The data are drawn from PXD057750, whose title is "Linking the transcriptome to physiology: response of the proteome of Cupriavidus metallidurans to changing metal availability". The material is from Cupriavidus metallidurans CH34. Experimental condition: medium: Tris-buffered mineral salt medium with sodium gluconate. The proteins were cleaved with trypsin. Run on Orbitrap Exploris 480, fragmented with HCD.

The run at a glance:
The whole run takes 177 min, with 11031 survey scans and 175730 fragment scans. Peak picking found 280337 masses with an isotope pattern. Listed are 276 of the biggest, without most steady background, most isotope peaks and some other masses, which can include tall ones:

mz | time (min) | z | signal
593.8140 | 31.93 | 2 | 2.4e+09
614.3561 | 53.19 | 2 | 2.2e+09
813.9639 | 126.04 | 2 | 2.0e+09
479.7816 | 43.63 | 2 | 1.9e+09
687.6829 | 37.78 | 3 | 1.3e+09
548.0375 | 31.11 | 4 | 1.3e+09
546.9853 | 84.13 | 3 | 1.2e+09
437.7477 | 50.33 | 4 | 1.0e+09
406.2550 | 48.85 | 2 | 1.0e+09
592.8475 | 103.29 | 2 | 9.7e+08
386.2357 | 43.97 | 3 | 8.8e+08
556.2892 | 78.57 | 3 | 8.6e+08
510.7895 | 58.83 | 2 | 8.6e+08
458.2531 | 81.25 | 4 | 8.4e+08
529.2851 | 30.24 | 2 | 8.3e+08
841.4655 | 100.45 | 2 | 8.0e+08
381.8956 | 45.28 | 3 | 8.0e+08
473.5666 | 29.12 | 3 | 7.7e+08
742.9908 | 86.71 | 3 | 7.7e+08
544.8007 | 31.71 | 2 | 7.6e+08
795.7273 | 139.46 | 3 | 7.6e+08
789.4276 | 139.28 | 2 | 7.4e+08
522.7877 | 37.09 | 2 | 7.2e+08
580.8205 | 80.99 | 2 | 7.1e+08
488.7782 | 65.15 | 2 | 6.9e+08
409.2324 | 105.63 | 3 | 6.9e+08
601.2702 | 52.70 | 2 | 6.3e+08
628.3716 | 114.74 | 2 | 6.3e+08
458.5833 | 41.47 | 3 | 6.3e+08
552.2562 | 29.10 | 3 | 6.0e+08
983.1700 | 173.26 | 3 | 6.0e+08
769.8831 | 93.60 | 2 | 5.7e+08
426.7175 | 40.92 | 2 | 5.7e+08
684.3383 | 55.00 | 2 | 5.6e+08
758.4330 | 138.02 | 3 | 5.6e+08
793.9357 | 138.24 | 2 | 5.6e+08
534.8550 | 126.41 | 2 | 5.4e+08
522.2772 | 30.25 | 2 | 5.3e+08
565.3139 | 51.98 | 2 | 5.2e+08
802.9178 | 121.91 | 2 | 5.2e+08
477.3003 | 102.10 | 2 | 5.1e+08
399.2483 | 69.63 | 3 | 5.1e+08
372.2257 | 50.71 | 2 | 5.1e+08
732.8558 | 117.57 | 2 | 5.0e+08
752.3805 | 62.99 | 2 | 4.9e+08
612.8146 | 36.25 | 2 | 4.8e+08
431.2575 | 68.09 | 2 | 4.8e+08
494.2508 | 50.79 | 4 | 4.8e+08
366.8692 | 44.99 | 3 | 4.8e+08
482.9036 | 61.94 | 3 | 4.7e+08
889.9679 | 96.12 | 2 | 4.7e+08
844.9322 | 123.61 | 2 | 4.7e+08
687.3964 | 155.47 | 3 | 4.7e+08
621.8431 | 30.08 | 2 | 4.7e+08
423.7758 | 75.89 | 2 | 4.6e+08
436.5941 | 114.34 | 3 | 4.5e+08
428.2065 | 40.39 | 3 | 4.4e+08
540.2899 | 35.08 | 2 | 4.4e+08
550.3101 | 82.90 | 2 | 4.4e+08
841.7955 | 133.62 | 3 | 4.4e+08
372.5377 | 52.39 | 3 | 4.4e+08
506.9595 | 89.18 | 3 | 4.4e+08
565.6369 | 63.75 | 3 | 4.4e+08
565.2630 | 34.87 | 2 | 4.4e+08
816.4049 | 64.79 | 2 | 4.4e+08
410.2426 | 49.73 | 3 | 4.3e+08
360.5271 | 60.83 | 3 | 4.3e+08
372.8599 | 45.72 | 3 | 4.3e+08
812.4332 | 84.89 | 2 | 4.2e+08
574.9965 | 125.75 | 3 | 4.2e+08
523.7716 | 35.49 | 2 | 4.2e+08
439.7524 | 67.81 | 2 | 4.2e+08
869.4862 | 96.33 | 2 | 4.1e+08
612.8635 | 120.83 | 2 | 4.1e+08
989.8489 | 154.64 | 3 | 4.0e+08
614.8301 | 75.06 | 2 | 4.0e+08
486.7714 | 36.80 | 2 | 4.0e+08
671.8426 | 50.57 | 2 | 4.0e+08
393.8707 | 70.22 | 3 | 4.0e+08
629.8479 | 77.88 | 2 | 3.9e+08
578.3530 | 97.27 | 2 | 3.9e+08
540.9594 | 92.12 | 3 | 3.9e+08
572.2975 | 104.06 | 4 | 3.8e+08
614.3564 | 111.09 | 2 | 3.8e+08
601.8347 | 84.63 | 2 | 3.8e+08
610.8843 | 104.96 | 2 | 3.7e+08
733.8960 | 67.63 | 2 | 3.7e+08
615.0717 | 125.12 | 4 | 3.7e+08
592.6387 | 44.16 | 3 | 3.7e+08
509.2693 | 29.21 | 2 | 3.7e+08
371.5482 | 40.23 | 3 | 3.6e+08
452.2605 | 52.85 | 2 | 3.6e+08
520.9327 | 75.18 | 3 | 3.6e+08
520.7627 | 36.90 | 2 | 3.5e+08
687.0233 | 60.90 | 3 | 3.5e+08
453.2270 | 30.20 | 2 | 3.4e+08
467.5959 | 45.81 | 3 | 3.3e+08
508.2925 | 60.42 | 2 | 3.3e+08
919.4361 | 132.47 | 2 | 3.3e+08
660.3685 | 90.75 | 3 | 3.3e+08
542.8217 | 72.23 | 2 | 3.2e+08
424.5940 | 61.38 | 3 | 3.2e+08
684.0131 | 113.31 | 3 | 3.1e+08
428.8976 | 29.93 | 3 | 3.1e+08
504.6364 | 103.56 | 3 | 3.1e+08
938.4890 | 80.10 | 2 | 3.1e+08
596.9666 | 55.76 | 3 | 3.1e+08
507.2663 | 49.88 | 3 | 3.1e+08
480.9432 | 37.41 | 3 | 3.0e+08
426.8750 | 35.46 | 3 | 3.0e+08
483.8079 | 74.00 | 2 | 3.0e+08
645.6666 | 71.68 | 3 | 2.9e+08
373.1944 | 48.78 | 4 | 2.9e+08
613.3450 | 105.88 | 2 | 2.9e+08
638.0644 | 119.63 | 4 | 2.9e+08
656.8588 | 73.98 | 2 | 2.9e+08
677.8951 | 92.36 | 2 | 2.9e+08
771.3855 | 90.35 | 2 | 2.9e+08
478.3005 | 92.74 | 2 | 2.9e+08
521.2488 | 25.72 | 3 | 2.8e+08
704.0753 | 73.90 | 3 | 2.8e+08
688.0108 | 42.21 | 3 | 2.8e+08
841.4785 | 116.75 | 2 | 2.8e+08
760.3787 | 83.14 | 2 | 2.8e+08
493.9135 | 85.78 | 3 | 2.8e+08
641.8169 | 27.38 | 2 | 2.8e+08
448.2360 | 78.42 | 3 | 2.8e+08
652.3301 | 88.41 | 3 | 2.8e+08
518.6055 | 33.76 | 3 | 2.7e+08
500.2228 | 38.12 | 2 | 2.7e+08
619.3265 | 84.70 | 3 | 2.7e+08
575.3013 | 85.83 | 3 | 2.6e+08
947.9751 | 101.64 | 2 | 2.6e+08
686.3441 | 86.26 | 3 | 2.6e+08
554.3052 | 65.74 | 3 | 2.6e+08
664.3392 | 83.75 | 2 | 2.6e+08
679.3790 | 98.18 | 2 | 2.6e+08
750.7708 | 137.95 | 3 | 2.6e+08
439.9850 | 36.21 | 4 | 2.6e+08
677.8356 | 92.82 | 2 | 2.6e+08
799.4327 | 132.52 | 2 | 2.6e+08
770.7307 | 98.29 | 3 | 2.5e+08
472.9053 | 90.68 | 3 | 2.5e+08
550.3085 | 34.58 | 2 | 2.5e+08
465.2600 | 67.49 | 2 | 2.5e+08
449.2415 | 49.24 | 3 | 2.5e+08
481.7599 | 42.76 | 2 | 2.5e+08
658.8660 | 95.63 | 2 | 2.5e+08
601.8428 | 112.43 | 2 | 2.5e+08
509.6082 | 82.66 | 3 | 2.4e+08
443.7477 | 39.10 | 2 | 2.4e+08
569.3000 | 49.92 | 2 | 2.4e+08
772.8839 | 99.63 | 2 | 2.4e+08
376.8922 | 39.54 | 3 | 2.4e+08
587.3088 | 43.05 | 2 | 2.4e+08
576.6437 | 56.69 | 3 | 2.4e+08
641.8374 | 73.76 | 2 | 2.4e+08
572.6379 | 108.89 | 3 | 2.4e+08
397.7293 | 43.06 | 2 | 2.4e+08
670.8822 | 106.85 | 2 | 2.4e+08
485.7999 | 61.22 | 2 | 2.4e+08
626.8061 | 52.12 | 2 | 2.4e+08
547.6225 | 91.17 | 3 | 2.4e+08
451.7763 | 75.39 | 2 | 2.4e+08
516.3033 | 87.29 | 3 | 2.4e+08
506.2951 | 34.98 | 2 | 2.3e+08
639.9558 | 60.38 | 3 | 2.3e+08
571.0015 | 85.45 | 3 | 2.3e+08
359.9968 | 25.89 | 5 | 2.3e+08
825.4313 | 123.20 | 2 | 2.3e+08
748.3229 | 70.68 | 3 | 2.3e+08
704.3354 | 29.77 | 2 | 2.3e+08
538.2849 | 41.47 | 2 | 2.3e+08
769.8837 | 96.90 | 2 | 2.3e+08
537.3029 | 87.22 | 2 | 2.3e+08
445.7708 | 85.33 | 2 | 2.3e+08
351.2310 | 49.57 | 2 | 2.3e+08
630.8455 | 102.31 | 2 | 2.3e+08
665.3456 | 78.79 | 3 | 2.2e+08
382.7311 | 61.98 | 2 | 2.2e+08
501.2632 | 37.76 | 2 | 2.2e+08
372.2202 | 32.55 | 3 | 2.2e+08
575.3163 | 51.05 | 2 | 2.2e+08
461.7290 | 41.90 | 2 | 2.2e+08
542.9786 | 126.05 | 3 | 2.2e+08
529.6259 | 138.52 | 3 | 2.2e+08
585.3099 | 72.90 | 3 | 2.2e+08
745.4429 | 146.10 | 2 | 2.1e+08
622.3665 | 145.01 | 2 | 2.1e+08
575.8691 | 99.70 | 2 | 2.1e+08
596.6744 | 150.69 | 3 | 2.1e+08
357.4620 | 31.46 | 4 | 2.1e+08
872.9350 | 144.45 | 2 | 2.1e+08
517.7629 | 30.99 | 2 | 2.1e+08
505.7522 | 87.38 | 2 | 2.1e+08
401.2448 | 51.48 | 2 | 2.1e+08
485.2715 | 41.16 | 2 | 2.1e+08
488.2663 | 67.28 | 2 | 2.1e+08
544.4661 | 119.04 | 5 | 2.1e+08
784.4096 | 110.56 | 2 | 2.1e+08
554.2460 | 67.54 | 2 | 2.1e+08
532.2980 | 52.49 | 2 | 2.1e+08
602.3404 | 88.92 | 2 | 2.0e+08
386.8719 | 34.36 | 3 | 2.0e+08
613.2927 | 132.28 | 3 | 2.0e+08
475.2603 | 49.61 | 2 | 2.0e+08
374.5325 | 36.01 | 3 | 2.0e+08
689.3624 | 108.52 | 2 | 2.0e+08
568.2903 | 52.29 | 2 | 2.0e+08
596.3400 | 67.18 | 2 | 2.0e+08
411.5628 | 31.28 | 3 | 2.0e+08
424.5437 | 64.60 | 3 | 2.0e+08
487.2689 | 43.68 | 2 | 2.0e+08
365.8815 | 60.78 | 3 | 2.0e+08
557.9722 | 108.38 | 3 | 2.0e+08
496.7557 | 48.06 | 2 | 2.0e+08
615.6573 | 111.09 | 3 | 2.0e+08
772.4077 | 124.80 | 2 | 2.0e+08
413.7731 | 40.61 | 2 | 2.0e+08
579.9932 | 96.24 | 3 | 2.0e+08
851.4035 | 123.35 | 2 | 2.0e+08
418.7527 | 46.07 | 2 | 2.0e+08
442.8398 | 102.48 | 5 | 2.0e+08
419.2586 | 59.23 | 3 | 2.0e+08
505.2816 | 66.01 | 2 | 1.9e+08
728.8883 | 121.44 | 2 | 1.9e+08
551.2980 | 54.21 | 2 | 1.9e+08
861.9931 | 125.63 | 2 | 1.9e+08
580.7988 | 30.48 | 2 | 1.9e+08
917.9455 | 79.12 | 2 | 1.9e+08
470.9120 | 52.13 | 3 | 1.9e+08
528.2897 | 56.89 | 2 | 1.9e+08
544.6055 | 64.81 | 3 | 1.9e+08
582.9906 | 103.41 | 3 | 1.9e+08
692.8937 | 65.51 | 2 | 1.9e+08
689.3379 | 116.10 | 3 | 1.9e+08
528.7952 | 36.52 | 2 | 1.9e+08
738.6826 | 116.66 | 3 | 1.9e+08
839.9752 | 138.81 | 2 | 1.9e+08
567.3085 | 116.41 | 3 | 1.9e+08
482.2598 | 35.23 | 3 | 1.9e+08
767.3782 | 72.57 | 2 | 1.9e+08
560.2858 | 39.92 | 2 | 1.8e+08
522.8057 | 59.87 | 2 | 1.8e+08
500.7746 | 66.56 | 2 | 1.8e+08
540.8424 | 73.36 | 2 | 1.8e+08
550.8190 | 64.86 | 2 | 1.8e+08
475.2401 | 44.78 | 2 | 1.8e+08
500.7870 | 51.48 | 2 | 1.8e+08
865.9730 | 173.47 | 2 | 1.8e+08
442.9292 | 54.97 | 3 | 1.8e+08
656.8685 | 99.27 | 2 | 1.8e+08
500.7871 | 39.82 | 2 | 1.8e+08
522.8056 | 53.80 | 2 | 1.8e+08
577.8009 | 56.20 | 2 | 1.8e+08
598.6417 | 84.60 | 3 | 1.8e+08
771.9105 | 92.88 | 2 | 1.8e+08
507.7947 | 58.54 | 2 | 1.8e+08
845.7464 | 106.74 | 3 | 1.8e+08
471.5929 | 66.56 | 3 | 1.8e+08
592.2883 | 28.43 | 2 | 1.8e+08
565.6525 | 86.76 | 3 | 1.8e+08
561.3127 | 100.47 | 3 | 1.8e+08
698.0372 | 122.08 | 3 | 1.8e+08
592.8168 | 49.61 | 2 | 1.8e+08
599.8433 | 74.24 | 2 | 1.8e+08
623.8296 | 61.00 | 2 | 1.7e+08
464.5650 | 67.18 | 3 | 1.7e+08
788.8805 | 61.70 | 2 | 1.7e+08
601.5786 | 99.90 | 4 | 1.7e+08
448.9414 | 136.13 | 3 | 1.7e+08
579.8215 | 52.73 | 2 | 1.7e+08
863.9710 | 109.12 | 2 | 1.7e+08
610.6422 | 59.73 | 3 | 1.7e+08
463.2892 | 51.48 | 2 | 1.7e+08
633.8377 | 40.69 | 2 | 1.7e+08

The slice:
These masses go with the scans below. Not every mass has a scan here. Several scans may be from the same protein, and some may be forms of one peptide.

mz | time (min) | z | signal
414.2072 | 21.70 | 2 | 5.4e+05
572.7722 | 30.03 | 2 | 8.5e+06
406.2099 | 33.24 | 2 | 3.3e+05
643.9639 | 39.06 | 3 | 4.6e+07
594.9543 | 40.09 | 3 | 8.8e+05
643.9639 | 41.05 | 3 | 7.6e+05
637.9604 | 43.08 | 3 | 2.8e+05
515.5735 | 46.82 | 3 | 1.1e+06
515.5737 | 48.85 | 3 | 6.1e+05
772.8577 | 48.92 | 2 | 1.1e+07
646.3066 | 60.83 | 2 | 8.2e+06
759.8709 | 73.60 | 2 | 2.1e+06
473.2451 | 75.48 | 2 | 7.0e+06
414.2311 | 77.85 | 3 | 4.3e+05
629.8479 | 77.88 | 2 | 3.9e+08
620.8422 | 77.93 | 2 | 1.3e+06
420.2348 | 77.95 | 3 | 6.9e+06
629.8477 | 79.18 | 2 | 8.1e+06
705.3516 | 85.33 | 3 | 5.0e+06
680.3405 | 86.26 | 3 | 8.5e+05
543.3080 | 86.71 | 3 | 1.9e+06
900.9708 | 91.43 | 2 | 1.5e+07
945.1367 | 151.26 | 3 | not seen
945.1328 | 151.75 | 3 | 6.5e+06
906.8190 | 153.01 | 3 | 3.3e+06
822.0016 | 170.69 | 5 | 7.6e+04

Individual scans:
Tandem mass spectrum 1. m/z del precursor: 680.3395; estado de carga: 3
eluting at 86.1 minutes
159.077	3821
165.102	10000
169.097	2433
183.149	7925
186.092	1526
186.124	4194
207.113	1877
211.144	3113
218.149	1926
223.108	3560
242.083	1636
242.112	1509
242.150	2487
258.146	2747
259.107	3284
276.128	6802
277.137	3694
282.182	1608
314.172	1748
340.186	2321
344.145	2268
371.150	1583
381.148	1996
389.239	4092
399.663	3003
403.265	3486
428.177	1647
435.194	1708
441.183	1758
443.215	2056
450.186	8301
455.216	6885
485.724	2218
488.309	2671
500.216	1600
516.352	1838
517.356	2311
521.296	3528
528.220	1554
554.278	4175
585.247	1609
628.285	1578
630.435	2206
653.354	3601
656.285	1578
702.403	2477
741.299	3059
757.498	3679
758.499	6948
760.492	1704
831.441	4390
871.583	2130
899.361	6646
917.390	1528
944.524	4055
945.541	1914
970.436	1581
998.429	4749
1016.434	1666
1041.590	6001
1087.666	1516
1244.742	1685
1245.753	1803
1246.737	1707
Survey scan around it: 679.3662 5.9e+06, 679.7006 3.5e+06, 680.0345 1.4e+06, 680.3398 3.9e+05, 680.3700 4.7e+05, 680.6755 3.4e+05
Top hit: TGS(-h2o)SGFHQDVPLEDVVIEK
Est. probability: 0.35
Could also be: TGSS(-h2o)GFHQDVPLEDVVIEK - 0.35; TGSSGFHQD(-h2o)VPLEDVVIEK - 0.15
Protein: Peptidyl-prolyl cis-trans isomerase (ppiB, Q1LPF8)
Peak assignments under the best match: 389.239 y3 +IEK | 488.309 y4 +V | 702.403 y6 +DV | 831.441 y7 +E | 944.524 y8 +L | 1041.590 y9 +P | 521.296 y9^2 | 159.077 b2 +TG | 656.285 b7 | 899.361 b9 +QD | 450.186 b9^2 | 998.429 b10 +V | 258.146 y2-H2O | 441.183 b9-H2O^2 | 628.285 a7 | 970.436 a10 | 314.172 internal DVV | 340.186 internal PLE | 344.145 internal EDV | 443.215 internal EDVV | 455.216 internal PLED | 528.220 internal FHQD | 554.278 internal PLEDV | 653.354 internal PLEDVV

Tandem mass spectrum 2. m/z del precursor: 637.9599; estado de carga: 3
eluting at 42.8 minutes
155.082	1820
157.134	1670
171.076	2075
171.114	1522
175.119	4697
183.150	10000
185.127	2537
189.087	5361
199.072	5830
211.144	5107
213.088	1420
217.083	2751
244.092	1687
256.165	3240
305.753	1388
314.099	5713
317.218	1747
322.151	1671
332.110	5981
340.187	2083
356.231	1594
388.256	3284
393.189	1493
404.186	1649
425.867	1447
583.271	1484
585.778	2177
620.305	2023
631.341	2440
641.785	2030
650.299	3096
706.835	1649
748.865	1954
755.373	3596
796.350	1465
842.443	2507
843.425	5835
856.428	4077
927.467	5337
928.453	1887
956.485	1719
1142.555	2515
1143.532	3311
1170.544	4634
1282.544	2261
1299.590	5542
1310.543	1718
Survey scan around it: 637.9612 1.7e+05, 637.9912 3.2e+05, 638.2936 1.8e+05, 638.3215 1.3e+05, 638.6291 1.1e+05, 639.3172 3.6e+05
Top hit: DTDAPIENEAGN(-nh3)GLKNDR
Est. probability: 0.65
Could also be: DTDAPIENEAGNGLKN(-nh3)DR - 0.05
Protein: Peptidyl-prolyl cis-trans isomerase (ppiB, Q1LPF8), if the peptide is right
Peak assignments under the best match: 175.119 y1 +R | 404.186 y3 +ND | 856.428 y8 | 927.467 y9 +A | 1170.544 y11 +NE | 585.778 y11^2 | 1299.590 y12 +E | 650.299 y12^2 | 706.835 y13^2 +I | 755.373 y14^2 +P | 217.083 b2 +DT | 332.110 b3 +D | 1282.544 y12-NH3 | 641.785 y12-NH3^2 | 199.072 b2-H2O | 314.099 b3-H2O | 189.087 a2 | 171.114 internal GL | 183.150 internal PI-CO | 211.144 internal PI | 244.092 internal EN | 340.187 internal PIE | 356.231 internal LKN | 583.271 internal PIENE

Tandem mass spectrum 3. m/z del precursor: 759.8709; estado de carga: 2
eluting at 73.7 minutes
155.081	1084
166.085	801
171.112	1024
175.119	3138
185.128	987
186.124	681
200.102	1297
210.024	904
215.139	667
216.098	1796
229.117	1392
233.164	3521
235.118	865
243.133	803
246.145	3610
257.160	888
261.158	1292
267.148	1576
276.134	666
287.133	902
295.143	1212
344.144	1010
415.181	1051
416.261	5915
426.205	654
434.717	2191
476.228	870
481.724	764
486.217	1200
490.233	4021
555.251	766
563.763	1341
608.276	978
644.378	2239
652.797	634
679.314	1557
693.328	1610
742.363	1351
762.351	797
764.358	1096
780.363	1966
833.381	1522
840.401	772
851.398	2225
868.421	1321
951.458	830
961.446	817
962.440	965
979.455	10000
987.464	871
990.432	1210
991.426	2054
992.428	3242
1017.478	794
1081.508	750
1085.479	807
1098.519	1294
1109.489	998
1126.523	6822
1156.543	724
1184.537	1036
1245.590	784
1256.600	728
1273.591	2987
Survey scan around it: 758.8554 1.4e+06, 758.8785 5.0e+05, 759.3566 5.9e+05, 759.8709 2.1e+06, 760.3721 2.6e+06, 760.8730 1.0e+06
Top hit: TNAPHSATAQFFIN
Est. probability: 0.99
Protein: Peptidyl-prolyl cis-trans isomerase (ppiB, Q1LPF8)
Peak assignments: 246.145 y2 +IN | 216.098 b2 +TN | 287.133 b3 +A | 608.276 b6 +PHS | 679.314 b7 +A | 780.363 b8 +T | 851.398 b9 +A | 426.205 b9^2 | 979.455 b10 +Q | 490.233 b10^2 | 1126.523 b11 +F | 563.763 b11^2 | 1273.591 b12 +F | 229.117 y2-NH3 | 762.351 b8-H2O | 833.381 b9-H2O | 961.446 b10-H2O | 962.440 b10-NH3 | 481.724 b10-NH3^2 | 1109.489 b11-NH3 | 555.251 b11-NH3^2 | 951.458 a10 | 1245.590 a12 | 200.102 internal AQ | 233.164 internal FI-CO | 235.118 internal PH | 261.158 internal FI | 267.148 internal FF-CO | 276.134 internal QF | 295.143 internal FF

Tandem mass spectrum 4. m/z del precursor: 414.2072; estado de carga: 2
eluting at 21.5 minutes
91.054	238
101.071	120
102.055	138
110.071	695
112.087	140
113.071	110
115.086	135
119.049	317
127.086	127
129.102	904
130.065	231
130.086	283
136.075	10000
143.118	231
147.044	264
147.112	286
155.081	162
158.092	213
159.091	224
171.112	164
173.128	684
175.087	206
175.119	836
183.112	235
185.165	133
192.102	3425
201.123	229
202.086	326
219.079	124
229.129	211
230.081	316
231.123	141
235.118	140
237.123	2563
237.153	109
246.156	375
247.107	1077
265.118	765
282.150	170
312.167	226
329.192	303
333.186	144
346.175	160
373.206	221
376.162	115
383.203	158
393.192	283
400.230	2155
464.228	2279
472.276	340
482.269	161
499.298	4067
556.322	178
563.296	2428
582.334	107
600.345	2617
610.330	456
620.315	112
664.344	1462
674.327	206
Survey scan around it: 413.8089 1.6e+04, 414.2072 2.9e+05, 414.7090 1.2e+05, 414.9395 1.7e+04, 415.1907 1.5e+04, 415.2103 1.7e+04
Top hit: YTVAM(ox)AR
Est. probability: 0.99
Protein: Peptidyl-prolyl cis-trans isomerase (ppiB, Q1LPF8)
Peak assignments: 175.119 y1 +R | 246.156 y2 +A | 393.192 y3 +M(ox) | 464.228 y4 +A | 563.296 y5 +V | 282.150 y5^2 | 664.344 y6 +T | 265.118 b2 +YT | 158.092 y1-NH3 | 229.129 y2-NH3 | 329.192 y3-CH4SO | 376.162 y3-NH3 | 400.230 y4-CH4SO | 499.298 y5-CH4SO | 600.345 y6-CH4SO | 247.107 b2-H2O | 346.175 b3-H2O | 237.123 a2 | 143.118 internal VA-CO | 171.112 internal VA | 173.128 internal TV-CO | 183.112 internal TV-H2O | 201.123 internal TV | 219.079 internal AM(ox) | 112.087 imm R-NH3 | 136.075 imm Y

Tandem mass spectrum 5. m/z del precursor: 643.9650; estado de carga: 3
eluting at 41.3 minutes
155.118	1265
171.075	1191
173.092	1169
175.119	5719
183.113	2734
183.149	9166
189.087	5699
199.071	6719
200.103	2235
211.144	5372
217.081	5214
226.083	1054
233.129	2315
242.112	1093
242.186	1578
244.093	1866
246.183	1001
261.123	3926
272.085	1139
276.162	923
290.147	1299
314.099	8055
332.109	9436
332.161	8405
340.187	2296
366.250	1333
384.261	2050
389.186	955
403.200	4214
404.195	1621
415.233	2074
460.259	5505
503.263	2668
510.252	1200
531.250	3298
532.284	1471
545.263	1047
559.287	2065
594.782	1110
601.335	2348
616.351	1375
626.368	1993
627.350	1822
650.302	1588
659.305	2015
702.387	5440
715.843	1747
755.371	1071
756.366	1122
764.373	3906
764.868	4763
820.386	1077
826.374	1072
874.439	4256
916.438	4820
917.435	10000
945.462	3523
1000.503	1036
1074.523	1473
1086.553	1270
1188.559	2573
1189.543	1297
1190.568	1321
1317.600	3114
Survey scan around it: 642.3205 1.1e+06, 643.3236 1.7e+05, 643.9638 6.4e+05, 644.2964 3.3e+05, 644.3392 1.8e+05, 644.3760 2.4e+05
Top hit: DTDAPIENEAGN(deam)GLKNDR
Est. probability: 0.98
Protein: Peptidyl-prolyl cis-trans isomerase (ppiB, Q1LPF8)
Peak assignments: 175.119 y1 +R | 290.147 y2 +D | 404.195 y3 +N | 532.284 y4 +K | 702.387 y6 +GL | 874.439 y8 +GN(deam) | 945.462 y9 +A | 1074.523 y10 +E | 1188.559 y11 +N | 594.782 y11^2 | 1317.600 y12 +E | 659.305 y12^2 | 715.843 y13^2 +I | 764.373 y14^2 +P | 217.081 b2 +DT | 332.109 b3 +D | 627.350 y5-H2O | 650.302 y12-H2O^2 | 755.371 y14-H2O^2 | 199.071 b2-H2O | 314.099 b3-H2O | 189.087 a2 | 183.149 internal PI-CO | 211.144 internal PI | 226.083 internal EN-H2O | 242.186 internal LK | 244.093 internal EN | 340.187 internal PIE

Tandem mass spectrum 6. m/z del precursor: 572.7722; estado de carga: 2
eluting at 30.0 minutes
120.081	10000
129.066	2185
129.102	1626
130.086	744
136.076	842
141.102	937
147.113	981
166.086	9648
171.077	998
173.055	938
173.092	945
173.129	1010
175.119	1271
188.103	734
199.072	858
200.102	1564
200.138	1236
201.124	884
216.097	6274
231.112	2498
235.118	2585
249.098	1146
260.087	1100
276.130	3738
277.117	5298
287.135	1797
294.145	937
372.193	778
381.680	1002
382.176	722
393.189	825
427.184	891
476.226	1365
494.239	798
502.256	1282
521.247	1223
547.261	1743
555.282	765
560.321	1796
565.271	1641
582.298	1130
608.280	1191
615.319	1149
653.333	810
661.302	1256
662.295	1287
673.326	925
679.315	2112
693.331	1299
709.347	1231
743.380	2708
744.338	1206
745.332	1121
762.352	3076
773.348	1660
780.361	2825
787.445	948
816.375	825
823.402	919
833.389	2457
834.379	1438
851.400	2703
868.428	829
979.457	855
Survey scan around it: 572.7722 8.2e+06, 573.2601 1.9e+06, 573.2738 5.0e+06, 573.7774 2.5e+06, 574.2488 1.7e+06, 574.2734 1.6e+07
Relative to scan 3, the neutral mass is about 374.20 Da lighter. Recurring here: that scan's b2, b3, b6, b7, b8, b9 and b10.
Top hit: TNAPHSATAQF
Est. probability: 0.99
Protein: Peptidyl-prolyl cis-trans isomerase (ppiB, Q1LPF8)
Peak assignments: 166.086 y1 +F | 294.145 y2 +Q | 216.097 b2 +TN | 287.135 b3 +A | 521.247 b5 +PH | 608.280 b6 +S | 679.315 b7 +A | 780.361 b8 +T | 851.400 b9 +A | 979.457 b10 +Q | 277.117 y2-NH3 | 199.072 b2-NH3 | 661.302 b7-H2O | 662.295 b7-NH3 | 762.352 b8-H2O | 381.680 b8-H2O^2 | 833.389 b9-H2O | 834.379 b9-NH3 | 188.103 a2 | 823.402 a9 | 173.092 internal AT | 200.102 internal AQ | 235.118 internal PH | 393.189 internal APHS | 494.239 internal PHSAT | 565.271 internal PHSATA | 120.081 imm F

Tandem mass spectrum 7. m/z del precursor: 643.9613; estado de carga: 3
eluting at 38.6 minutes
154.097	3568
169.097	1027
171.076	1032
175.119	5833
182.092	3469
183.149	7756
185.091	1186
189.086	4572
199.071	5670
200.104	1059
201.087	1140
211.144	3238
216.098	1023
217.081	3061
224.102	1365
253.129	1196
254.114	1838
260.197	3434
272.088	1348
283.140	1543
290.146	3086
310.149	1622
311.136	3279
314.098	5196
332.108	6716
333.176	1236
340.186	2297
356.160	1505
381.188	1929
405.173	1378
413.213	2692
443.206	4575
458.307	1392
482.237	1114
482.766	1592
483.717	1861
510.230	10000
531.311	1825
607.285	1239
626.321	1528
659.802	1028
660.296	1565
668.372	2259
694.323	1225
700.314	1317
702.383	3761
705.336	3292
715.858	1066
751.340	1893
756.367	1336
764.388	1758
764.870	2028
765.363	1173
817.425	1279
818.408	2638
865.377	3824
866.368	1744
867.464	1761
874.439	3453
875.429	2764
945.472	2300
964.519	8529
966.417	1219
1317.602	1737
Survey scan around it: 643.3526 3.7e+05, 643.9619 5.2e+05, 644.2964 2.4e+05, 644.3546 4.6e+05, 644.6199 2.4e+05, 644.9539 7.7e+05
Same precursor as scan 5, but 3 min earlier. Recurring here: that scan's b3, y1, y2, y6, y8, y9, y12 and y13^2.
Top hit: DTDAPIENEAGN(deam)GLKNDR
Est. probability: 0.70
Could also be: DTDAPIENEAGNGLKN(deam)DR - 0.25
Protein: Peptidyl-prolyl cis-trans isomerase (ppiB, Q1LPF8)
Peak assignments under the best match: 175.119 y1 +R | 290.146 y2 +D | 702.383 y6 | 817.425 y7 +N(deam) | 874.439 y8 +G | 945.472 y9 +A | 1317.602 y12 +ENE | 715.858 y13^2 +I | 217.081 b2 +DT | 332.108 b3 +D | 199.071 b2-H2O | 314.098 b3-H2O | 189.086 a2 | 340.186 internal PIE

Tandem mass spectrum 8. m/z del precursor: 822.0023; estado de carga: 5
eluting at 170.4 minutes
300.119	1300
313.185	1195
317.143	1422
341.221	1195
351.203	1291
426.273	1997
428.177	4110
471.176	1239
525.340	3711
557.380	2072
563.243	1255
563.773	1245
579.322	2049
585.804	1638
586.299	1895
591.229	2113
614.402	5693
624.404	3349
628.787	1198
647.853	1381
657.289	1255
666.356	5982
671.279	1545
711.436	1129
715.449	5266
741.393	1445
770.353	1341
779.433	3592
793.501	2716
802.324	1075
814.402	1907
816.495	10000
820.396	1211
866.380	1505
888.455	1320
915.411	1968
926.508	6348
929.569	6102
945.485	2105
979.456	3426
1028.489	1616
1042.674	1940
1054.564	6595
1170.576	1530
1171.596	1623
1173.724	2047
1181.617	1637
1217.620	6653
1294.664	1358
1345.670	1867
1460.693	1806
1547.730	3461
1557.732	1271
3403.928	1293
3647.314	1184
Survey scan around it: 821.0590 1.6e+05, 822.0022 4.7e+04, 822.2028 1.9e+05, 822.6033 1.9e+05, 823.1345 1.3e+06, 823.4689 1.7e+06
Top hit: TNAPHSATAQFFINVVDNDFLNFSSPTPQGFGYAVFGK
Est. probability: 0.60
Protein: Peptidyl-prolyl cis-trans isomerase (ppiB, Q1LPF8), if the peptide is right
Peak assignments: 351.203 y3 +FGK | 741.393 y7 | 888.455 y8 +F | 945.485 y9 +G | 1170.576 y11 +PQ | 585.804 y11^2 | 979.456 b10 | 563.773 b11^2 +F | 628.787 b12-NH3^2

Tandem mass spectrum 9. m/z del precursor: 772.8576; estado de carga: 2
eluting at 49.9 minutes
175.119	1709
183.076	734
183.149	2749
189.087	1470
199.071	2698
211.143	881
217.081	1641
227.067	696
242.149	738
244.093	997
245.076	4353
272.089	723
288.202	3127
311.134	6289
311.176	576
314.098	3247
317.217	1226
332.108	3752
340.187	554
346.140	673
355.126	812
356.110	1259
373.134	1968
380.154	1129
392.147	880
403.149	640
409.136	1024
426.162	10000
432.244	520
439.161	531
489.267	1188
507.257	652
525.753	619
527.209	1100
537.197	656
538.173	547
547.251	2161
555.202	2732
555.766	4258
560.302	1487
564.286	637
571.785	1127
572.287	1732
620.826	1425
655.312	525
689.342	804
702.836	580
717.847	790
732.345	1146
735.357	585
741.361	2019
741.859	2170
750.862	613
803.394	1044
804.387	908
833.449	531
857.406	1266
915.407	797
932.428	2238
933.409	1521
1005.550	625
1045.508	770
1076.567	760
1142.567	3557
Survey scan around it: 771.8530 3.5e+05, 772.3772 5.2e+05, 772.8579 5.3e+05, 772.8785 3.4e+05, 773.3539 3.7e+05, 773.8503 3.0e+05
Relative to scan 5, this peptide measures about 385.17 Da lighter. The peaks in common include that scan's b2 and b3. Shifted by that mass: that scan's y6 to 317.217 (y3 here), y8 to 489.267 (y5 here), y9 to 560.302 (y6 here), y10 to 689.342 (y7 here), y11 to 803.394 (y8 here).
Top hit: DTDAPIENEAGN(deam)GLK
Est. probability: 0.99
Protein: Peptidyl-prolyl cis-trans isomerase (ppiB, Q1LPF8)
Peak assignments: 317.217 y3 +GLK | 432.244 y4 +N(deam) | 489.267 y5 +G | 560.302 y6 +A | 689.342 y7 +E | 803.394 y8 +N | 932.428 y9 +E | 1045.508 y10 +I | 1142.567 y11 +P | 571.785 y11^2 | 217.081 b2 +DT | 332.108 b3 +D | 403.149 b4 +A | 915.407 y9-NH3 | 199.071 b2-H2O | 314.098 b3-H2O | 189.087 a2 | 244.093 internal AGN(deam) | 340.187 internal PIE | 355.126 internal ENE-H2O | 373.134 internal ENE

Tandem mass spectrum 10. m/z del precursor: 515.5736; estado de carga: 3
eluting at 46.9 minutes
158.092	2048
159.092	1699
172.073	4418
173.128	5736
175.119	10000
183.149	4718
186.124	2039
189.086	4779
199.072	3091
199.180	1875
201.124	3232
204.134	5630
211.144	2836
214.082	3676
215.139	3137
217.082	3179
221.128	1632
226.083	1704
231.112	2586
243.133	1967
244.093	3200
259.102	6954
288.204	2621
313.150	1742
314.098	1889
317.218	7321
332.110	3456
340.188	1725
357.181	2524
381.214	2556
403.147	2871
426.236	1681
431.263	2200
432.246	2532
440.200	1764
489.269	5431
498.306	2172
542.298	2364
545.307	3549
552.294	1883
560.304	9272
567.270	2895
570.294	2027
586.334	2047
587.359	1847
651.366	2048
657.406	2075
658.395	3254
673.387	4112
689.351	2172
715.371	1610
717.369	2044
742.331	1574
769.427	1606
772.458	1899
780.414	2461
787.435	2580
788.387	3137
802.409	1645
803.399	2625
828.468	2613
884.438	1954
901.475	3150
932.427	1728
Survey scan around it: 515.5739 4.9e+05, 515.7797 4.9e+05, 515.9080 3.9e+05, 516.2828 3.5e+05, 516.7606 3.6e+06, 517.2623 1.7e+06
The same neutral mass as scan 9, in a different charge state, but 3 min earlier. The peaks in common include that scan's b4, y3, y4, y5, y6, y7, y8 and y9.
Top hit: DTDAPIENEAGN(deam)GLK
Est. probability: 0.98
Protein: Peptidyl-prolyl cis-trans isomerase (ppiB, Q1LPF8)
Peak assignments: 317.218 y3 +GLK | 432.246 y4 +N(deam) | 489.269 y5 +G | 560.304 y6 +A | 689.351 y7 +E | 803.399 y8 +N | 932.427 y9 +E | 217.082 b2 +DT | 332.110 b3 +D | 403.147 b4 +A | 742.331 b7 +PIE | 199.072 b2-H2O | 314.098 b3-H2O | 189.086 a2 | 244.093 internal AGN(deam) | 340.188 internal PIE

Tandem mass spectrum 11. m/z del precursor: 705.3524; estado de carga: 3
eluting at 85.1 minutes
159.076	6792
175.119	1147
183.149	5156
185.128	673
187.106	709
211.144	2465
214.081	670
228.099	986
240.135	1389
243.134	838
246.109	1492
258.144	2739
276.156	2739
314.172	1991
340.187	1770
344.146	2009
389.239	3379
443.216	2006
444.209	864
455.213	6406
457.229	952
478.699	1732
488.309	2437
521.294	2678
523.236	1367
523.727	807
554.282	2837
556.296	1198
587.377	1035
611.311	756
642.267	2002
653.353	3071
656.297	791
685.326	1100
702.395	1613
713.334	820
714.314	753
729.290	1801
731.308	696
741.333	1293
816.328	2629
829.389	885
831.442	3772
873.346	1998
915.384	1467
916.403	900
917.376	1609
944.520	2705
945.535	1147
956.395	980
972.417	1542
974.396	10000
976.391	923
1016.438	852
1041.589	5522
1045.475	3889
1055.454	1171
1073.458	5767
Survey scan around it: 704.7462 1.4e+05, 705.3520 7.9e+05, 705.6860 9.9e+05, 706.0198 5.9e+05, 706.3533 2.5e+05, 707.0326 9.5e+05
Top hit: TGSSGFH(cam)QDVPLEDVVIEK
Est. probability: 0.70
Protein: Peptidyl-prolyl cis-trans isomerase (ppiB, Q1LPF8), if the peptide is right
Peak assignments: 276.156 y2 +EK | 389.239 y3 +I | 488.309 y4 +V | 587.377 y5 +V | 702.395 y6 +D | 831.442 y7 +E | 944.520 y8 +L | 1041.589 y9 +P | 521.294 y9^2 | 159.076 b2 +TG | 246.109 b3 +S | 731.308 b7 | 974.396 b9 +QD | 1073.458 b10 +V | 258.144 y2-H2O | 228.099 b3-H2O | 956.395 b9-H2O | 478.699 b9-H2O^2 | 1055.454 b10-H2O | 1045.475 a10 | 183.149 internal PL-CO | 211.144 internal PL | 243.134 internal LE | 314.172 internal DVV | 340.187 internal PLE | 344.146 internal EDV | 443.216 internal EDVV | 455.213 internal PLED | 457.229 internal LEDV | 554.282 internal PLEDV | 653.353 internal PLEDVV

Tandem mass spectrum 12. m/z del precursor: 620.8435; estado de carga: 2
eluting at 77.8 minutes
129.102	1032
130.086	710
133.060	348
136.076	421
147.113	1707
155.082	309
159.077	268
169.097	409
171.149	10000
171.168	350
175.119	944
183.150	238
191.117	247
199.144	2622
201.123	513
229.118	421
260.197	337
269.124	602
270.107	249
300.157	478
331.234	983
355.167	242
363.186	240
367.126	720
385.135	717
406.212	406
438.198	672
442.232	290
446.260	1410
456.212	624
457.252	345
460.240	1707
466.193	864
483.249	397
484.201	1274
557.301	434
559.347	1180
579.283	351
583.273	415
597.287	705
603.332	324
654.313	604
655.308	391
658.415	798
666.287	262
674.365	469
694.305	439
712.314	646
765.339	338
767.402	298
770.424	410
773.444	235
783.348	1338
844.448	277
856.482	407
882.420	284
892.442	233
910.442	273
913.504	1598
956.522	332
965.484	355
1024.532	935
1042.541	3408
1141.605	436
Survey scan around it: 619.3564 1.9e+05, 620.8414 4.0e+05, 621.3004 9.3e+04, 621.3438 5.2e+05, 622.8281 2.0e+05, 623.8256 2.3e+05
Top hit: VVEGT(-h2o)DVIDAIK
Est. probability: 0.85
Protein: Peptidyl-prolyl cis-trans isomerase (ppiB, Q1LPF8)
Peak assignments: 147.113 y1 +K | 260.197 y2 +I | 331.234 y3 +A | 446.260 y4 +D | 559.347 y5 +I | 658.415 y6 +V | 773.444 y7 +D | 856.482 y8 +T(-h2o) | 913.504 y9 +G | 457.252 y9^2 | 1042.541 y10 +E | 1141.605 y11 +V | 199.144 b2 +VV | 583.273 b6 | 910.442 b9 +VID | 129.102 y1-H2O | 130.086 y1-NH3 | 1024.532 y10-H2O | 892.442 b9-H2O | 171.149 a2 | 201.123 internal VE-CO | 229.118 internal VE | 270.107 internal EGT(-h2o) | 300.157 internal IDA | 385.135 internal EGT(-h2o)D

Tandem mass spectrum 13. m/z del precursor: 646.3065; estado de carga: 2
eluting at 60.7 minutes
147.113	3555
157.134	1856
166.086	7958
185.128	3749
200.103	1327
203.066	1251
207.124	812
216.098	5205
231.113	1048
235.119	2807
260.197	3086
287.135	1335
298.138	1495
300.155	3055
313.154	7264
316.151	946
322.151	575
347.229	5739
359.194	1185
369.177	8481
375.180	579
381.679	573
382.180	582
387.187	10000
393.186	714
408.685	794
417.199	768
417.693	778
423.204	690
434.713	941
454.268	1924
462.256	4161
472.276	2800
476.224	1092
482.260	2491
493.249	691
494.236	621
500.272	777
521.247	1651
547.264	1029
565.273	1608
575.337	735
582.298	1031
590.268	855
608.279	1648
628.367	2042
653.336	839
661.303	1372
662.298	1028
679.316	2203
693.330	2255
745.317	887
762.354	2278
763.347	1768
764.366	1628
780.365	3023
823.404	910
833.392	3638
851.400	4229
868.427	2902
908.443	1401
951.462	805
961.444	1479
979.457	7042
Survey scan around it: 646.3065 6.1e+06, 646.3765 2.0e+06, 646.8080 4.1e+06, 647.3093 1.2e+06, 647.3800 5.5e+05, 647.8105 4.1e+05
Against scan 6, the neutral mass is about 147.07 Da heavier. The peaks in common include that scan's b3, b5, b6, b7, b8, b9, b10 and y1.
Top hit: TNAPHSATAQFF
Est. probability: 0.99
Protein: Peptidyl-prolyl cis-trans isomerase (ppiB, Q1LPF8)
Peak assignments: 166.086 y1 +F | 313.154 y2 +F | 216.098 b2 +TN | 287.135 b3 +A | 521.247 b5 +PH | 608.279 b6 +S | 679.316 b7 +A | 780.365 b8 +T | 851.400 b9 +A | 979.457 b10 +Q | 423.204 y3-H2O | 494.236 y9-H2O^2 | 590.268 b6-H2O | 661.303 b7-H2O | 762.354 b8-H2O | 381.679 b8-H2O^2 | 833.392 b9-H2O | 417.199 b9-H2O^2 | 417.693 b9-NH3^2 | 961.444 b10-H2O | 493.249 a5 | 823.404 a9 | 951.462 a10 | 200.103 internal AQ | 207.124 internal PH-CO | 235.119 internal PH | 322.151 internal PHS | 393.186 internal APHS | 565.273 internal PHSATA

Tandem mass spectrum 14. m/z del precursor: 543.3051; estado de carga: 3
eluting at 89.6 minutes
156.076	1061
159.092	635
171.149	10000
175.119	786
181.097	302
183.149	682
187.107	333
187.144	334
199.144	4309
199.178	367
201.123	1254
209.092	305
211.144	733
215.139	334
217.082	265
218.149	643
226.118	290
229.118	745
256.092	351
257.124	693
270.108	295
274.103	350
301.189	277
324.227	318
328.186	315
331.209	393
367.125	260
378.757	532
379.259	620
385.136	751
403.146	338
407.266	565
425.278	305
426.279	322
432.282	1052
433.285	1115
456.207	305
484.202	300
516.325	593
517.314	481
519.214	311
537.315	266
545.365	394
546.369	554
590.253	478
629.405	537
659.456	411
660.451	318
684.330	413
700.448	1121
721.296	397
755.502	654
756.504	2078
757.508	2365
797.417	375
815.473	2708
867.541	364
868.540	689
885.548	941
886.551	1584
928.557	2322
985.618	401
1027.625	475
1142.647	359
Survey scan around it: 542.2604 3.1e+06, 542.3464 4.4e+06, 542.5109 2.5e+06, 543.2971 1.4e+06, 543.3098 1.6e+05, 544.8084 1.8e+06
Top hit: VVEGTDVIDAIK(cam)GVR
Est. probability: 0.75
Protein: Peptidyl-prolyl cis-trans isomerase (ppiB, Q1LPF8), if the peptide is right
Peak assignments: 175.119 y1 +R | 331.209 y3 +GV | 516.325 y4 +K(cam) | 629.405 y5 +I | 700.448 y6 +A | 815.473 y7 +D | 928.557 y8 +I | 1027.625 y9 +V | 1142.647 y10 +D | 199.144 b2 +VV | 328.186 b3 +E | 171.149 a2 | 201.123 internal VE-CO | 217.082 internal TD | 229.118 internal VE | 256.092 internal GTD-H2O | 274.103 internal GTD | 403.146 internal EGTD

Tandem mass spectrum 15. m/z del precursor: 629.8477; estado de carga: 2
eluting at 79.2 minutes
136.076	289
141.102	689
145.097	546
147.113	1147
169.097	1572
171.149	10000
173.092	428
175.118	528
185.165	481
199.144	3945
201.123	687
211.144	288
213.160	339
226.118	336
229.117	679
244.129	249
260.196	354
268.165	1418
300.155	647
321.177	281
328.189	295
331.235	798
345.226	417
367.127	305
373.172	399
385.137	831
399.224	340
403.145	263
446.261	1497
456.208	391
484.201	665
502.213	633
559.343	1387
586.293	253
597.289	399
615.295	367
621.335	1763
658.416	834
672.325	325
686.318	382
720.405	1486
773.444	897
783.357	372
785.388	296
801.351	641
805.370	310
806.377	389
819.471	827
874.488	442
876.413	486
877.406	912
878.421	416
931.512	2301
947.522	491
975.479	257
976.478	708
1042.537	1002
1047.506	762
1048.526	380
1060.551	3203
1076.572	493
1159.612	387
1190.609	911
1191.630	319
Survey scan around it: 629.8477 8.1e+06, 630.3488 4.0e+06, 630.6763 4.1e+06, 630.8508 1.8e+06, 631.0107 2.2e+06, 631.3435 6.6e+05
Compared with scan 12, the neutral mass is about 18.01 Da heavier. The peaks in common include that scan's b2, y1, y2, y3, y4, y5, y6 and y7. Moved by the same mass: scan 12's y8 to 874.488, y9 to 931.512, y10 to 1060.551, y11 to 1159.612.
Top hit: VVEGTDVIDAIK
Est. probability: 0.99
Protein: Peptidyl-prolyl cis-trans isomerase (ppiB, Q1LPF8)
Peak assignments: 147.113 y1 +K | 260.196 y2 +I | 331.235 y3 +A | 446.261 y4 +D | 559.343 y5 +I | 658.416 y6 +V | 773.444 y7 +D | 874.488 y8 +T | 931.512 y9 +G | 1060.551 y10 +E | 1159.612 y11 +V | 199.144 b2 +VV | 328.189 b3 +E | 1042.537 y10-H2O | 171.149 a2 | 621.335 prec-NH3^2 | 185.165 internal VI-CO | 201.123 internal VE-CO | 213.160 internal VI | 229.117 internal VE | 300.155 internal IDA | 373.172 internal GTDV | 399.224 internal VIDA | 403.145 internal EGTD
Apparently also in the isolation window: ATLVADKNEQVVFEVAR (3+, m/z 630.34): 173.092 b2 | 175.118 y1 | 345.226 y3 | 720.405 y6 | 819.471 y7 | 1076.572 y9 | 1190.609 y10

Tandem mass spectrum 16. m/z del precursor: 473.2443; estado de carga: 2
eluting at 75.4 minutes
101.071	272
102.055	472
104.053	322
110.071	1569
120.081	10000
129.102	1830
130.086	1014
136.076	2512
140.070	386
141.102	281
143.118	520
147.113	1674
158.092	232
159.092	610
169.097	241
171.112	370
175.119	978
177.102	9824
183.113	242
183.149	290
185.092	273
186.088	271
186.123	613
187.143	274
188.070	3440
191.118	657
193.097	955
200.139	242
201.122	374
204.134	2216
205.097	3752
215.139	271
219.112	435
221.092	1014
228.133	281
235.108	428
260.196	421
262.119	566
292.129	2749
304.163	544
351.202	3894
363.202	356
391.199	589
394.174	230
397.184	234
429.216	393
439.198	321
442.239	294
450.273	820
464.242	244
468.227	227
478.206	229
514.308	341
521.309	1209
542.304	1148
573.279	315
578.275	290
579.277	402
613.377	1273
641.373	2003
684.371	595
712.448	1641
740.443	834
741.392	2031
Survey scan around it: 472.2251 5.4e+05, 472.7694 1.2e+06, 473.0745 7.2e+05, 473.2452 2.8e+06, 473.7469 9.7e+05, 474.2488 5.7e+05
Top hit: GFGYAVFGK
Est. probability: 0.99
Protein: Peptidyl-prolyl cis-trans isomerase (ppiB, Q1LPF8)
Peak assignments: 147.113 y1 +K | 204.134 y2 +G | 351.202 y3 +F | 450.273 y4 +V | 521.309 y5 +A | 684.371 y6 +Y | 741.392 y7 +G | 205.097 b2 +GF | 262.119 b3 +G | 129.102 y1-H2O | 130.086 y1-NH3 | 186.123 y2-H2O | 478.206 b5-H2O | 177.102 a2 | 464.242 prec-H2O^2 | 143.118 internal AV-CO | 171.112 internal AV | 193.097 internal GY-CO | 221.092 internal GY | 235.108 internal YA | 292.129 internal GYA | 304.163 internal VFG | 391.199 internal GYAV | 439.198 internal FGYA | 120.081 imm F | 136.076 imm Y

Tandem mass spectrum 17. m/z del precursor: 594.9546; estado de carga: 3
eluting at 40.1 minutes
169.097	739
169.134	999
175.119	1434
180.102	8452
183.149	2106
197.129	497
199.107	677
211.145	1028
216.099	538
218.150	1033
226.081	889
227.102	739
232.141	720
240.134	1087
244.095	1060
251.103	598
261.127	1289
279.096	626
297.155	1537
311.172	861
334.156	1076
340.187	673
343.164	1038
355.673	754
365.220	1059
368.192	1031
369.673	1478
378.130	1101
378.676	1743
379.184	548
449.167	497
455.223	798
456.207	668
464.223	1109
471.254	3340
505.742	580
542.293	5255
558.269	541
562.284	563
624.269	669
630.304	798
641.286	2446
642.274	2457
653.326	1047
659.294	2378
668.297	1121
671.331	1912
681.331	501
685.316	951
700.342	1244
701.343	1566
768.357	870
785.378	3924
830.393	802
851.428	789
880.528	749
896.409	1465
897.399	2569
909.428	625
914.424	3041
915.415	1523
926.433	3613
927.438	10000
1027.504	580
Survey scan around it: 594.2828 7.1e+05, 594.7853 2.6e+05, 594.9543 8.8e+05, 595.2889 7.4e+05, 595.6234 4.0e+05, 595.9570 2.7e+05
Top hit: QKDTDAPIENEAGN(-nh3)GLK
Est. probability: 0.70
Protein: Peptidyl-prolyl cis-trans isomerase (ppiB, Q1LPF8), if the peptide is right
Peak assignments: 471.254 y5 | 542.293 y6 +A | 671.331 y7 +E | 785.378 y8 +N | 914.424 y9 +E | 1027.504 y10 +I | 659.294 b6 | 378.676 b7^2 +P | 685.316 b13^2 | 199.107 y4-NH3^2 | 653.326 y7-H2O | 768.357 y8-NH3 | 896.409 y9-H2O | 897.399 y9-NH3 | 505.742 y10-NH3^2 | 240.134 b2-NH3 | 455.223 b4-H2O | 456.207 b4-NH3 | 641.286 b6-H2O | 642.274 b6-NH3 | 369.673 b7-H2O^2 | 851.428 b8-H2O | 169.097 internal AP | 183.149 internal PI-CO | 211.145 internal PI | 216.099 internal EN-CO | 226.081 internal AGN(-nh3) | 244.095 internal EN | 340.187 internal PIE

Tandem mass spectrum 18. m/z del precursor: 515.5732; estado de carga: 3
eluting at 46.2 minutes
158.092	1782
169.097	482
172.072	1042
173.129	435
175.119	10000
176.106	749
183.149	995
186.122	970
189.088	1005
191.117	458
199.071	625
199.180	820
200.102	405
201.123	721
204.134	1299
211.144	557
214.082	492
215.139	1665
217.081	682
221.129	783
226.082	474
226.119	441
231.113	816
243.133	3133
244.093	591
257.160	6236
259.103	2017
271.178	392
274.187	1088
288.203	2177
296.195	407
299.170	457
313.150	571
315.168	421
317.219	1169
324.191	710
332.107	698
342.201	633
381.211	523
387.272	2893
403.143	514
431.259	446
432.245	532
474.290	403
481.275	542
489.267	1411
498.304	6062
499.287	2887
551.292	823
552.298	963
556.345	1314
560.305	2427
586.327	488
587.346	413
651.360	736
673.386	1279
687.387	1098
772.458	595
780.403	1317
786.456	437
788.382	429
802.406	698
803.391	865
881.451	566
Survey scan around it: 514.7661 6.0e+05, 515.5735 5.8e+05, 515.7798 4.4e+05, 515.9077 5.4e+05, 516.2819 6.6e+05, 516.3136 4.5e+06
The same precursor as scan 10. Recurring here: that scan's b2, b3, b4, y3, y4, y5, y6 and y8.
Top hit: DTDAPIENEAGN(deam)GLK
Est. probability: 0.90
Protein: Peptidyl-prolyl cis-trans isomerase (ppiB, Q1LPF8)
Peak assignments: 317.219 y3 +GLK | 432.245 y4 +N(deam) | 489.267 y5 +G | 560.305 y6 +A | 803.391 y8 +NE | 217.081 b2 +DT | 332.107 b3 +D | 403.143 b4 +A | 199.071 b2-H2O | 189.088 a2

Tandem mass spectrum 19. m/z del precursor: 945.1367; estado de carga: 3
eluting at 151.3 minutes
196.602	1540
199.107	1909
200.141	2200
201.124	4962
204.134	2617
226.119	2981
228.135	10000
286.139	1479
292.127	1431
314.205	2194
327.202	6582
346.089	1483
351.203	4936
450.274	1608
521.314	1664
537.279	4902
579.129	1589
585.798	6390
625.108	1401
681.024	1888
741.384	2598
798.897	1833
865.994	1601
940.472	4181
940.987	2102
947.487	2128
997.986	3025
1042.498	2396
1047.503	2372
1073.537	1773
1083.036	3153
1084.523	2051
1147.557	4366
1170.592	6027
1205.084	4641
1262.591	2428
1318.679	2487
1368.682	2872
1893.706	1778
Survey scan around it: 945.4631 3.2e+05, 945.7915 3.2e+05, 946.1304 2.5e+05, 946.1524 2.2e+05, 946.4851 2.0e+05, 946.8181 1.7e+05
Compared with scan 16, the neutral mass is about 1887.91 Da heavier. Shared peaks include scan 16's y2, y3, y4, y5 and y7.
Top hit: INVVDNDFLNFSSPTPQGFGYAVFGK
Est. probability: 0.90
Protein: Peptidyl-prolyl cis-trans isomerase (ppiB, Q1LPF8)
Peak assignments: 204.134 y2 +GK | 351.203 y3 +F | 450.274 y4 +V | 521.314 y5 +A | 741.384 y7 +GY | 1073.537 y10 +QGF | 537.279 y10^2 | 1170.592 y11 +P | 585.798 y11^2 | 1368.682 y13 +PT | 228.135 b2 +IN | 327.202 b3 +V | 200.141 a2 | 199.107 internal PT | 226.119 internal PQ | 286.139 internal SPT | 292.127 internal GYA

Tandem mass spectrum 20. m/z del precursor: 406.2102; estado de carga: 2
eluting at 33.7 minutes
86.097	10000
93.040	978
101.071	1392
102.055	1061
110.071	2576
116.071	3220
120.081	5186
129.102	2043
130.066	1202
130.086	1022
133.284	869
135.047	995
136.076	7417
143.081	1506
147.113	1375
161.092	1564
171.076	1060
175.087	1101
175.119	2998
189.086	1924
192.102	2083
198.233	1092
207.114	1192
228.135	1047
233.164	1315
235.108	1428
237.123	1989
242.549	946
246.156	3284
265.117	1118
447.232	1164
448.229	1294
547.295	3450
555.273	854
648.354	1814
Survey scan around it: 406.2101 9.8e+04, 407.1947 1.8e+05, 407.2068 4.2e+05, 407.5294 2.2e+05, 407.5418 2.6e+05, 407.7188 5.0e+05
Against scan 4, the neutral mass is about 15.99 Da lighter. Recurring here: that scan's b2, y1 and y2. Moved by the same mass: scan 4's y4 to 448.229, y5 to 547.295, y6 to 648.354.
Top hit: YTVAMAR
Est. probability: 0.98
Protein: Peptidyl-prolyl cis-trans isomerase (ppiB, Q1LPF8)
Peak assignments: 175.119 y1 +R | 246.156 y2 +A | 448.229 y4 +AM | 547.295 y5 +V | 648.354 y6 +T | 265.117 b2 +YT | 237.123 a2 | 136.076 imm Y

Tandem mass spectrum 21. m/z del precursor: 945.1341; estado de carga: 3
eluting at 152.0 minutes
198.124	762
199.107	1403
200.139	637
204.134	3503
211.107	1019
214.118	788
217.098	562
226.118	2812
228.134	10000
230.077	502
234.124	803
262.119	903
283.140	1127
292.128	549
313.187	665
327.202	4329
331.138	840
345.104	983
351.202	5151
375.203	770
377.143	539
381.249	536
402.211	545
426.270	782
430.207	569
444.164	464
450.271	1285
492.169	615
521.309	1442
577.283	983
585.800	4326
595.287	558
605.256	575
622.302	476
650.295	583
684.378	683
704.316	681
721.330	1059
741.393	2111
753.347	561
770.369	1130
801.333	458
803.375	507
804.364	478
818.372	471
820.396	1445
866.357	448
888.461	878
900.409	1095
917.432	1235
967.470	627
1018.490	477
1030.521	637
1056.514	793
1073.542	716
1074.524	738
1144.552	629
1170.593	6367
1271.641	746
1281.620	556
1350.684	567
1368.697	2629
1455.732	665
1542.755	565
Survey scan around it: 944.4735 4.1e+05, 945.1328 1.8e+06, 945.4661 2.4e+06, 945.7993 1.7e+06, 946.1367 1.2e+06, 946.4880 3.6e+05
The same precursor as scan 19. Shared peaks include that scan's y3, y4, y5, y7, y10, y11, y11^2 and y13.
Top hit: INVVDNDFLNFSSPTPQGFGYAVFGK
Est. probability: 0.99
Protein: Peptidyl-prolyl cis-trans isomerase (ppiB, Q1LPF8)
Peak assignments: 204.134 y2 +GK | 351.202 y3 +F | 450.271 y4 +V | 521.309 y5 +A | 684.378 y6 +Y | 741.393 y7 +G | 888.461 y8 +F | 1073.542 y10 +QG | 1170.593 y11 +P | 585.800 y11^2 | 1271.641 y12 +T | 1368.697 y13 +P | 1455.732 y14 +S | 1542.755 y15 +S | 228.134 b2 +IN | 327.202 b3 +V | 426.270 b4 +V | 770.369 b7 +DND | 917.432 b8 +F | 1030.521 b9 +L | 1144.552 b10 +N | 1056.514 y10-NH3 | 577.283 y11-NH3^2 | 1350.684 y13-H2O | 211.107 b2-NH3 | 753.347 b7-NH3 | 900.409 b8-NH3 | 200.139 a2 | 198.124 internal PQ-CO | 199.107 internal PT | 214.118 internal NV | 226.118 internal PQ | 230.077 internal DN | 234.124 internal NF-CO | 262.119 internal NF | 283.140 internal PQG | 292.128 internal GYA | 313.187 internal NVV | 345.104 internal DND | 375.203 internal FLN | 377.143 internal NDF | 430.207 internal PQGF | 492.169 internal DNDF | 650.295 internal PQGFGY

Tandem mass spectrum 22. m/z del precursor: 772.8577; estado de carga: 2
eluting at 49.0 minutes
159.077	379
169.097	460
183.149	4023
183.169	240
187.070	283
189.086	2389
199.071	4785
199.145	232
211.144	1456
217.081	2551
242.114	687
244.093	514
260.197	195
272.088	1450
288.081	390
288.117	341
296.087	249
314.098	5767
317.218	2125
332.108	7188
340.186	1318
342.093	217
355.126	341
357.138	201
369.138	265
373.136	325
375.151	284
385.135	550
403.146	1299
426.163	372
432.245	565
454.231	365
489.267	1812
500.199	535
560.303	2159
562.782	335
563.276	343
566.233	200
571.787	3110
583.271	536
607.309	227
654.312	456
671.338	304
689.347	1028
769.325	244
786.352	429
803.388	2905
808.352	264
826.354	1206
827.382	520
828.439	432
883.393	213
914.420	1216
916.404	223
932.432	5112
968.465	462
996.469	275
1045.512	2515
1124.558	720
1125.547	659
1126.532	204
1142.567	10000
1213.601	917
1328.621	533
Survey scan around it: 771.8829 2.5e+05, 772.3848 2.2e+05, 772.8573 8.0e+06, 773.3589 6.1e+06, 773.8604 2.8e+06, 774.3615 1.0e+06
The same precursor as scan 9. Shared peaks include scan 9's y5, y6, y7, y8, y9, y10, y11 and y11^2.
Top hit: DTDAPIENEAGN(deam)GLK
Est. probability: 0.99
Protein: Peptidyl-prolyl cis-trans isomerase (ppiB, Q1LPF8)
Peak assignments: 260.197 y2 +LK | 317.218 y3 +G | 432.245 y4 +N(deam) | 489.267 y5 +G | 560.303 y6 +A | 689.347 y7 +E | 803.388 y8 +N | 932.432 y9 +E | 1045.512 y10 +I | 1142.567 y11 +P | 571.787 y11^2 | 1213.601 y12 +A | 607.309 y12^2 | 1328.621 y13 +D | 217.081 b2 +DT | 332.108 b3 +D | 403.146 b4 +A | 500.199 b5 +P | 671.338 y7-H2O | 914.420 y9-H2O | 1124.558 y11-H2O | 1125.547 y11-NH3 | 562.782 y11-H2O^2 | 563.276 y11-NH3^2 | 199.071 b2-H2O | 314.098 b3-H2O | 385.135 b4-H2O | 189.086 a2 | 375.151 a4 | 159.077 internal DA-CO | 169.097 internal AP | 183.149 internal PI-CO | 187.070 internal DA | 211.144 internal PI | 244.093 internal EN | 288.117 internal TDA | 340.186 internal PIE | 355.126 internal ENE-H2O | 373.136 internal ENE | 454.231 internal PIEN | 583.271 internal PIENE | 654.312 internal PIENEA

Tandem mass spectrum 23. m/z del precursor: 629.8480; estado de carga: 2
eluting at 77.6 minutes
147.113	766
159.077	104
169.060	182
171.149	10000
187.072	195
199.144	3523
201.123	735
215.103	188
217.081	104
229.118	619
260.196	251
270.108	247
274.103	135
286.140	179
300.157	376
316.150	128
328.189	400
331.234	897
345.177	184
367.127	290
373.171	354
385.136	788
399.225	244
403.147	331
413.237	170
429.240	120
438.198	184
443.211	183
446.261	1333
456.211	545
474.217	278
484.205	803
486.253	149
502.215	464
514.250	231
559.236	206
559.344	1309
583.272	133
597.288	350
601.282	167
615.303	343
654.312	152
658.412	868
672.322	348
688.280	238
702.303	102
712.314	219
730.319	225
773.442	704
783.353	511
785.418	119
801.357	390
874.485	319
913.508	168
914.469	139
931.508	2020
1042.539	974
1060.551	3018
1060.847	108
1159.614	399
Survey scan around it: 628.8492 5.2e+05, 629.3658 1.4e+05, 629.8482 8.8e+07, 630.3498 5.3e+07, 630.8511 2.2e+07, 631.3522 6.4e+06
Same precursor as scan 15, but 2 min earlier. Shared peaks include scan 15's y4, y5, y6, y7, y8, y9, y10 and y11.
Top hit: VVEGTDVIDAIK
Est. probability: 0.99
Protein: Peptidyl-prolyl cis-trans isomerase (ppiB, Q1LPF8)
Peak assignments: 147.113 y1 +K | 260.196 y2 +I | 331.234 y3 +A | 446.261 y4 +D | 559.344 y5 +I | 658.412 y6 +V | 773.442 y7 +D | 874.485 y8 +T | 931.508 y9 +G | 1060.551 y10 +E | 1159.614 y11 +V | 199.144 b2 +VV | 328.189 b3 +E | 486.253 b5 +GT | 601.282 b6 +D | 1042.539 y10-H2O | 583.272 b6-H2O | 171.149 a2 | 159.077 internal GT | 169.060 internal EG-H2O | 187.072 internal EG | 201.123 internal VE-CO | 215.103 internal DV | 217.081 internal TD | 229.118 internal VE | 274.103 internal GTD | 286.140 internal VEG | 300.157 internal IDA | 316.150 internal TDV | 373.171 internal GTDV | 399.225 internal VIDA | 403.147 internal EGTD | 413.237 internal IDAI | 443.211 internal DVID

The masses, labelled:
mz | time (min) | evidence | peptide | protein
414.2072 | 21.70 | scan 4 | YTVAM(ox)AR | ppiB
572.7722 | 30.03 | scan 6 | TNAPHSATAQF | ppiB
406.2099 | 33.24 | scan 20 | YTVAMAR | ppiB
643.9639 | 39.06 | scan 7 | DTDAPIENEAGN(deam)GLKNDR (site uncertain) | ppiB
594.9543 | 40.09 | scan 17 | QKDTDAPIENEAGN(-nh3)GLK (uncertain) | ppiB, if the peptide is right
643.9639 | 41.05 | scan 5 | DTDAPIENEAGN(deam)GLKNDR | ppiB
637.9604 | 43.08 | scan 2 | DTDAPIENEAGN(-nh3)GLKNDR (uncertain) | ppiB, if the peptide is right
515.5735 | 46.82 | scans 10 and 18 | DTDAPIENEAGN(deam)GLK | ppiB
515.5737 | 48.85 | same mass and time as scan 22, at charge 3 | DTDAPIENEAGN(deam)GLK | ppiB
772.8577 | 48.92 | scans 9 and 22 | DTDAPIENEAGN(deam)GLK | ppiB
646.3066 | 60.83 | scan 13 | TNAPHSATAQFF | ppiB
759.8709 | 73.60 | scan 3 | TNAPHSATAQFFIN | ppiB
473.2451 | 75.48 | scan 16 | GFGYAVFGK | ppiB
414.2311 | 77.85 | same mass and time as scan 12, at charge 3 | VVEGT(-h2o)DVIDAIK | ppiB
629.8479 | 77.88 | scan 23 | VVEGTDVIDAIK | ppiB
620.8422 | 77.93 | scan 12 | VVEGT(-h2o)DVIDAIK | ppiB
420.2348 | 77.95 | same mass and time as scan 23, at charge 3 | VVEGTDVIDAIK | ppiB
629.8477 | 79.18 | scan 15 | VVEGTDVIDAIK | ppiB
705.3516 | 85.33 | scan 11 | TGSSGFH(cam)QDVPLEDVVIEK (uncertain) | ppiB, if the peptide is right
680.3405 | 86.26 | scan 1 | TGS(-h2o)SGFHQDVPLEDVVIEK (site uncertain) | ppiB
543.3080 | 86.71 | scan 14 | VVEGTDVIDAIK(cam)GVR (uncertain) | ppiB, if the peptide is right
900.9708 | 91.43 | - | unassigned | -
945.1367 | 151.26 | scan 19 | INVVDNDFLNFSSPTPQGFGYAVFGK | ppiB
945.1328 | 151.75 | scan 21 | INVVDNDFLNFSSPTPQGFGYAVFGK | ppiB
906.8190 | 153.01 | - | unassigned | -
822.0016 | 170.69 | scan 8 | TNAPHSATAQFFINVVDNDFLNFSSPTPQGFGYAVFGK (uncertain) | ppiB, if the peptide is right

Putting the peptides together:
- Scans 1, 3, 4, 5, 6, 7, 9, 10, 12, 13, 15, 16, 18, 19, 20, 21, 22 and 23: 10 peptides of Peptidyl-prolyl cis-trans isomerase (ppiB, Q1LPF8). These scans cover residues 65-139 and 143-161 of its 166 residues. Scans 2, 8, 11, 14 and 17 may belong here too.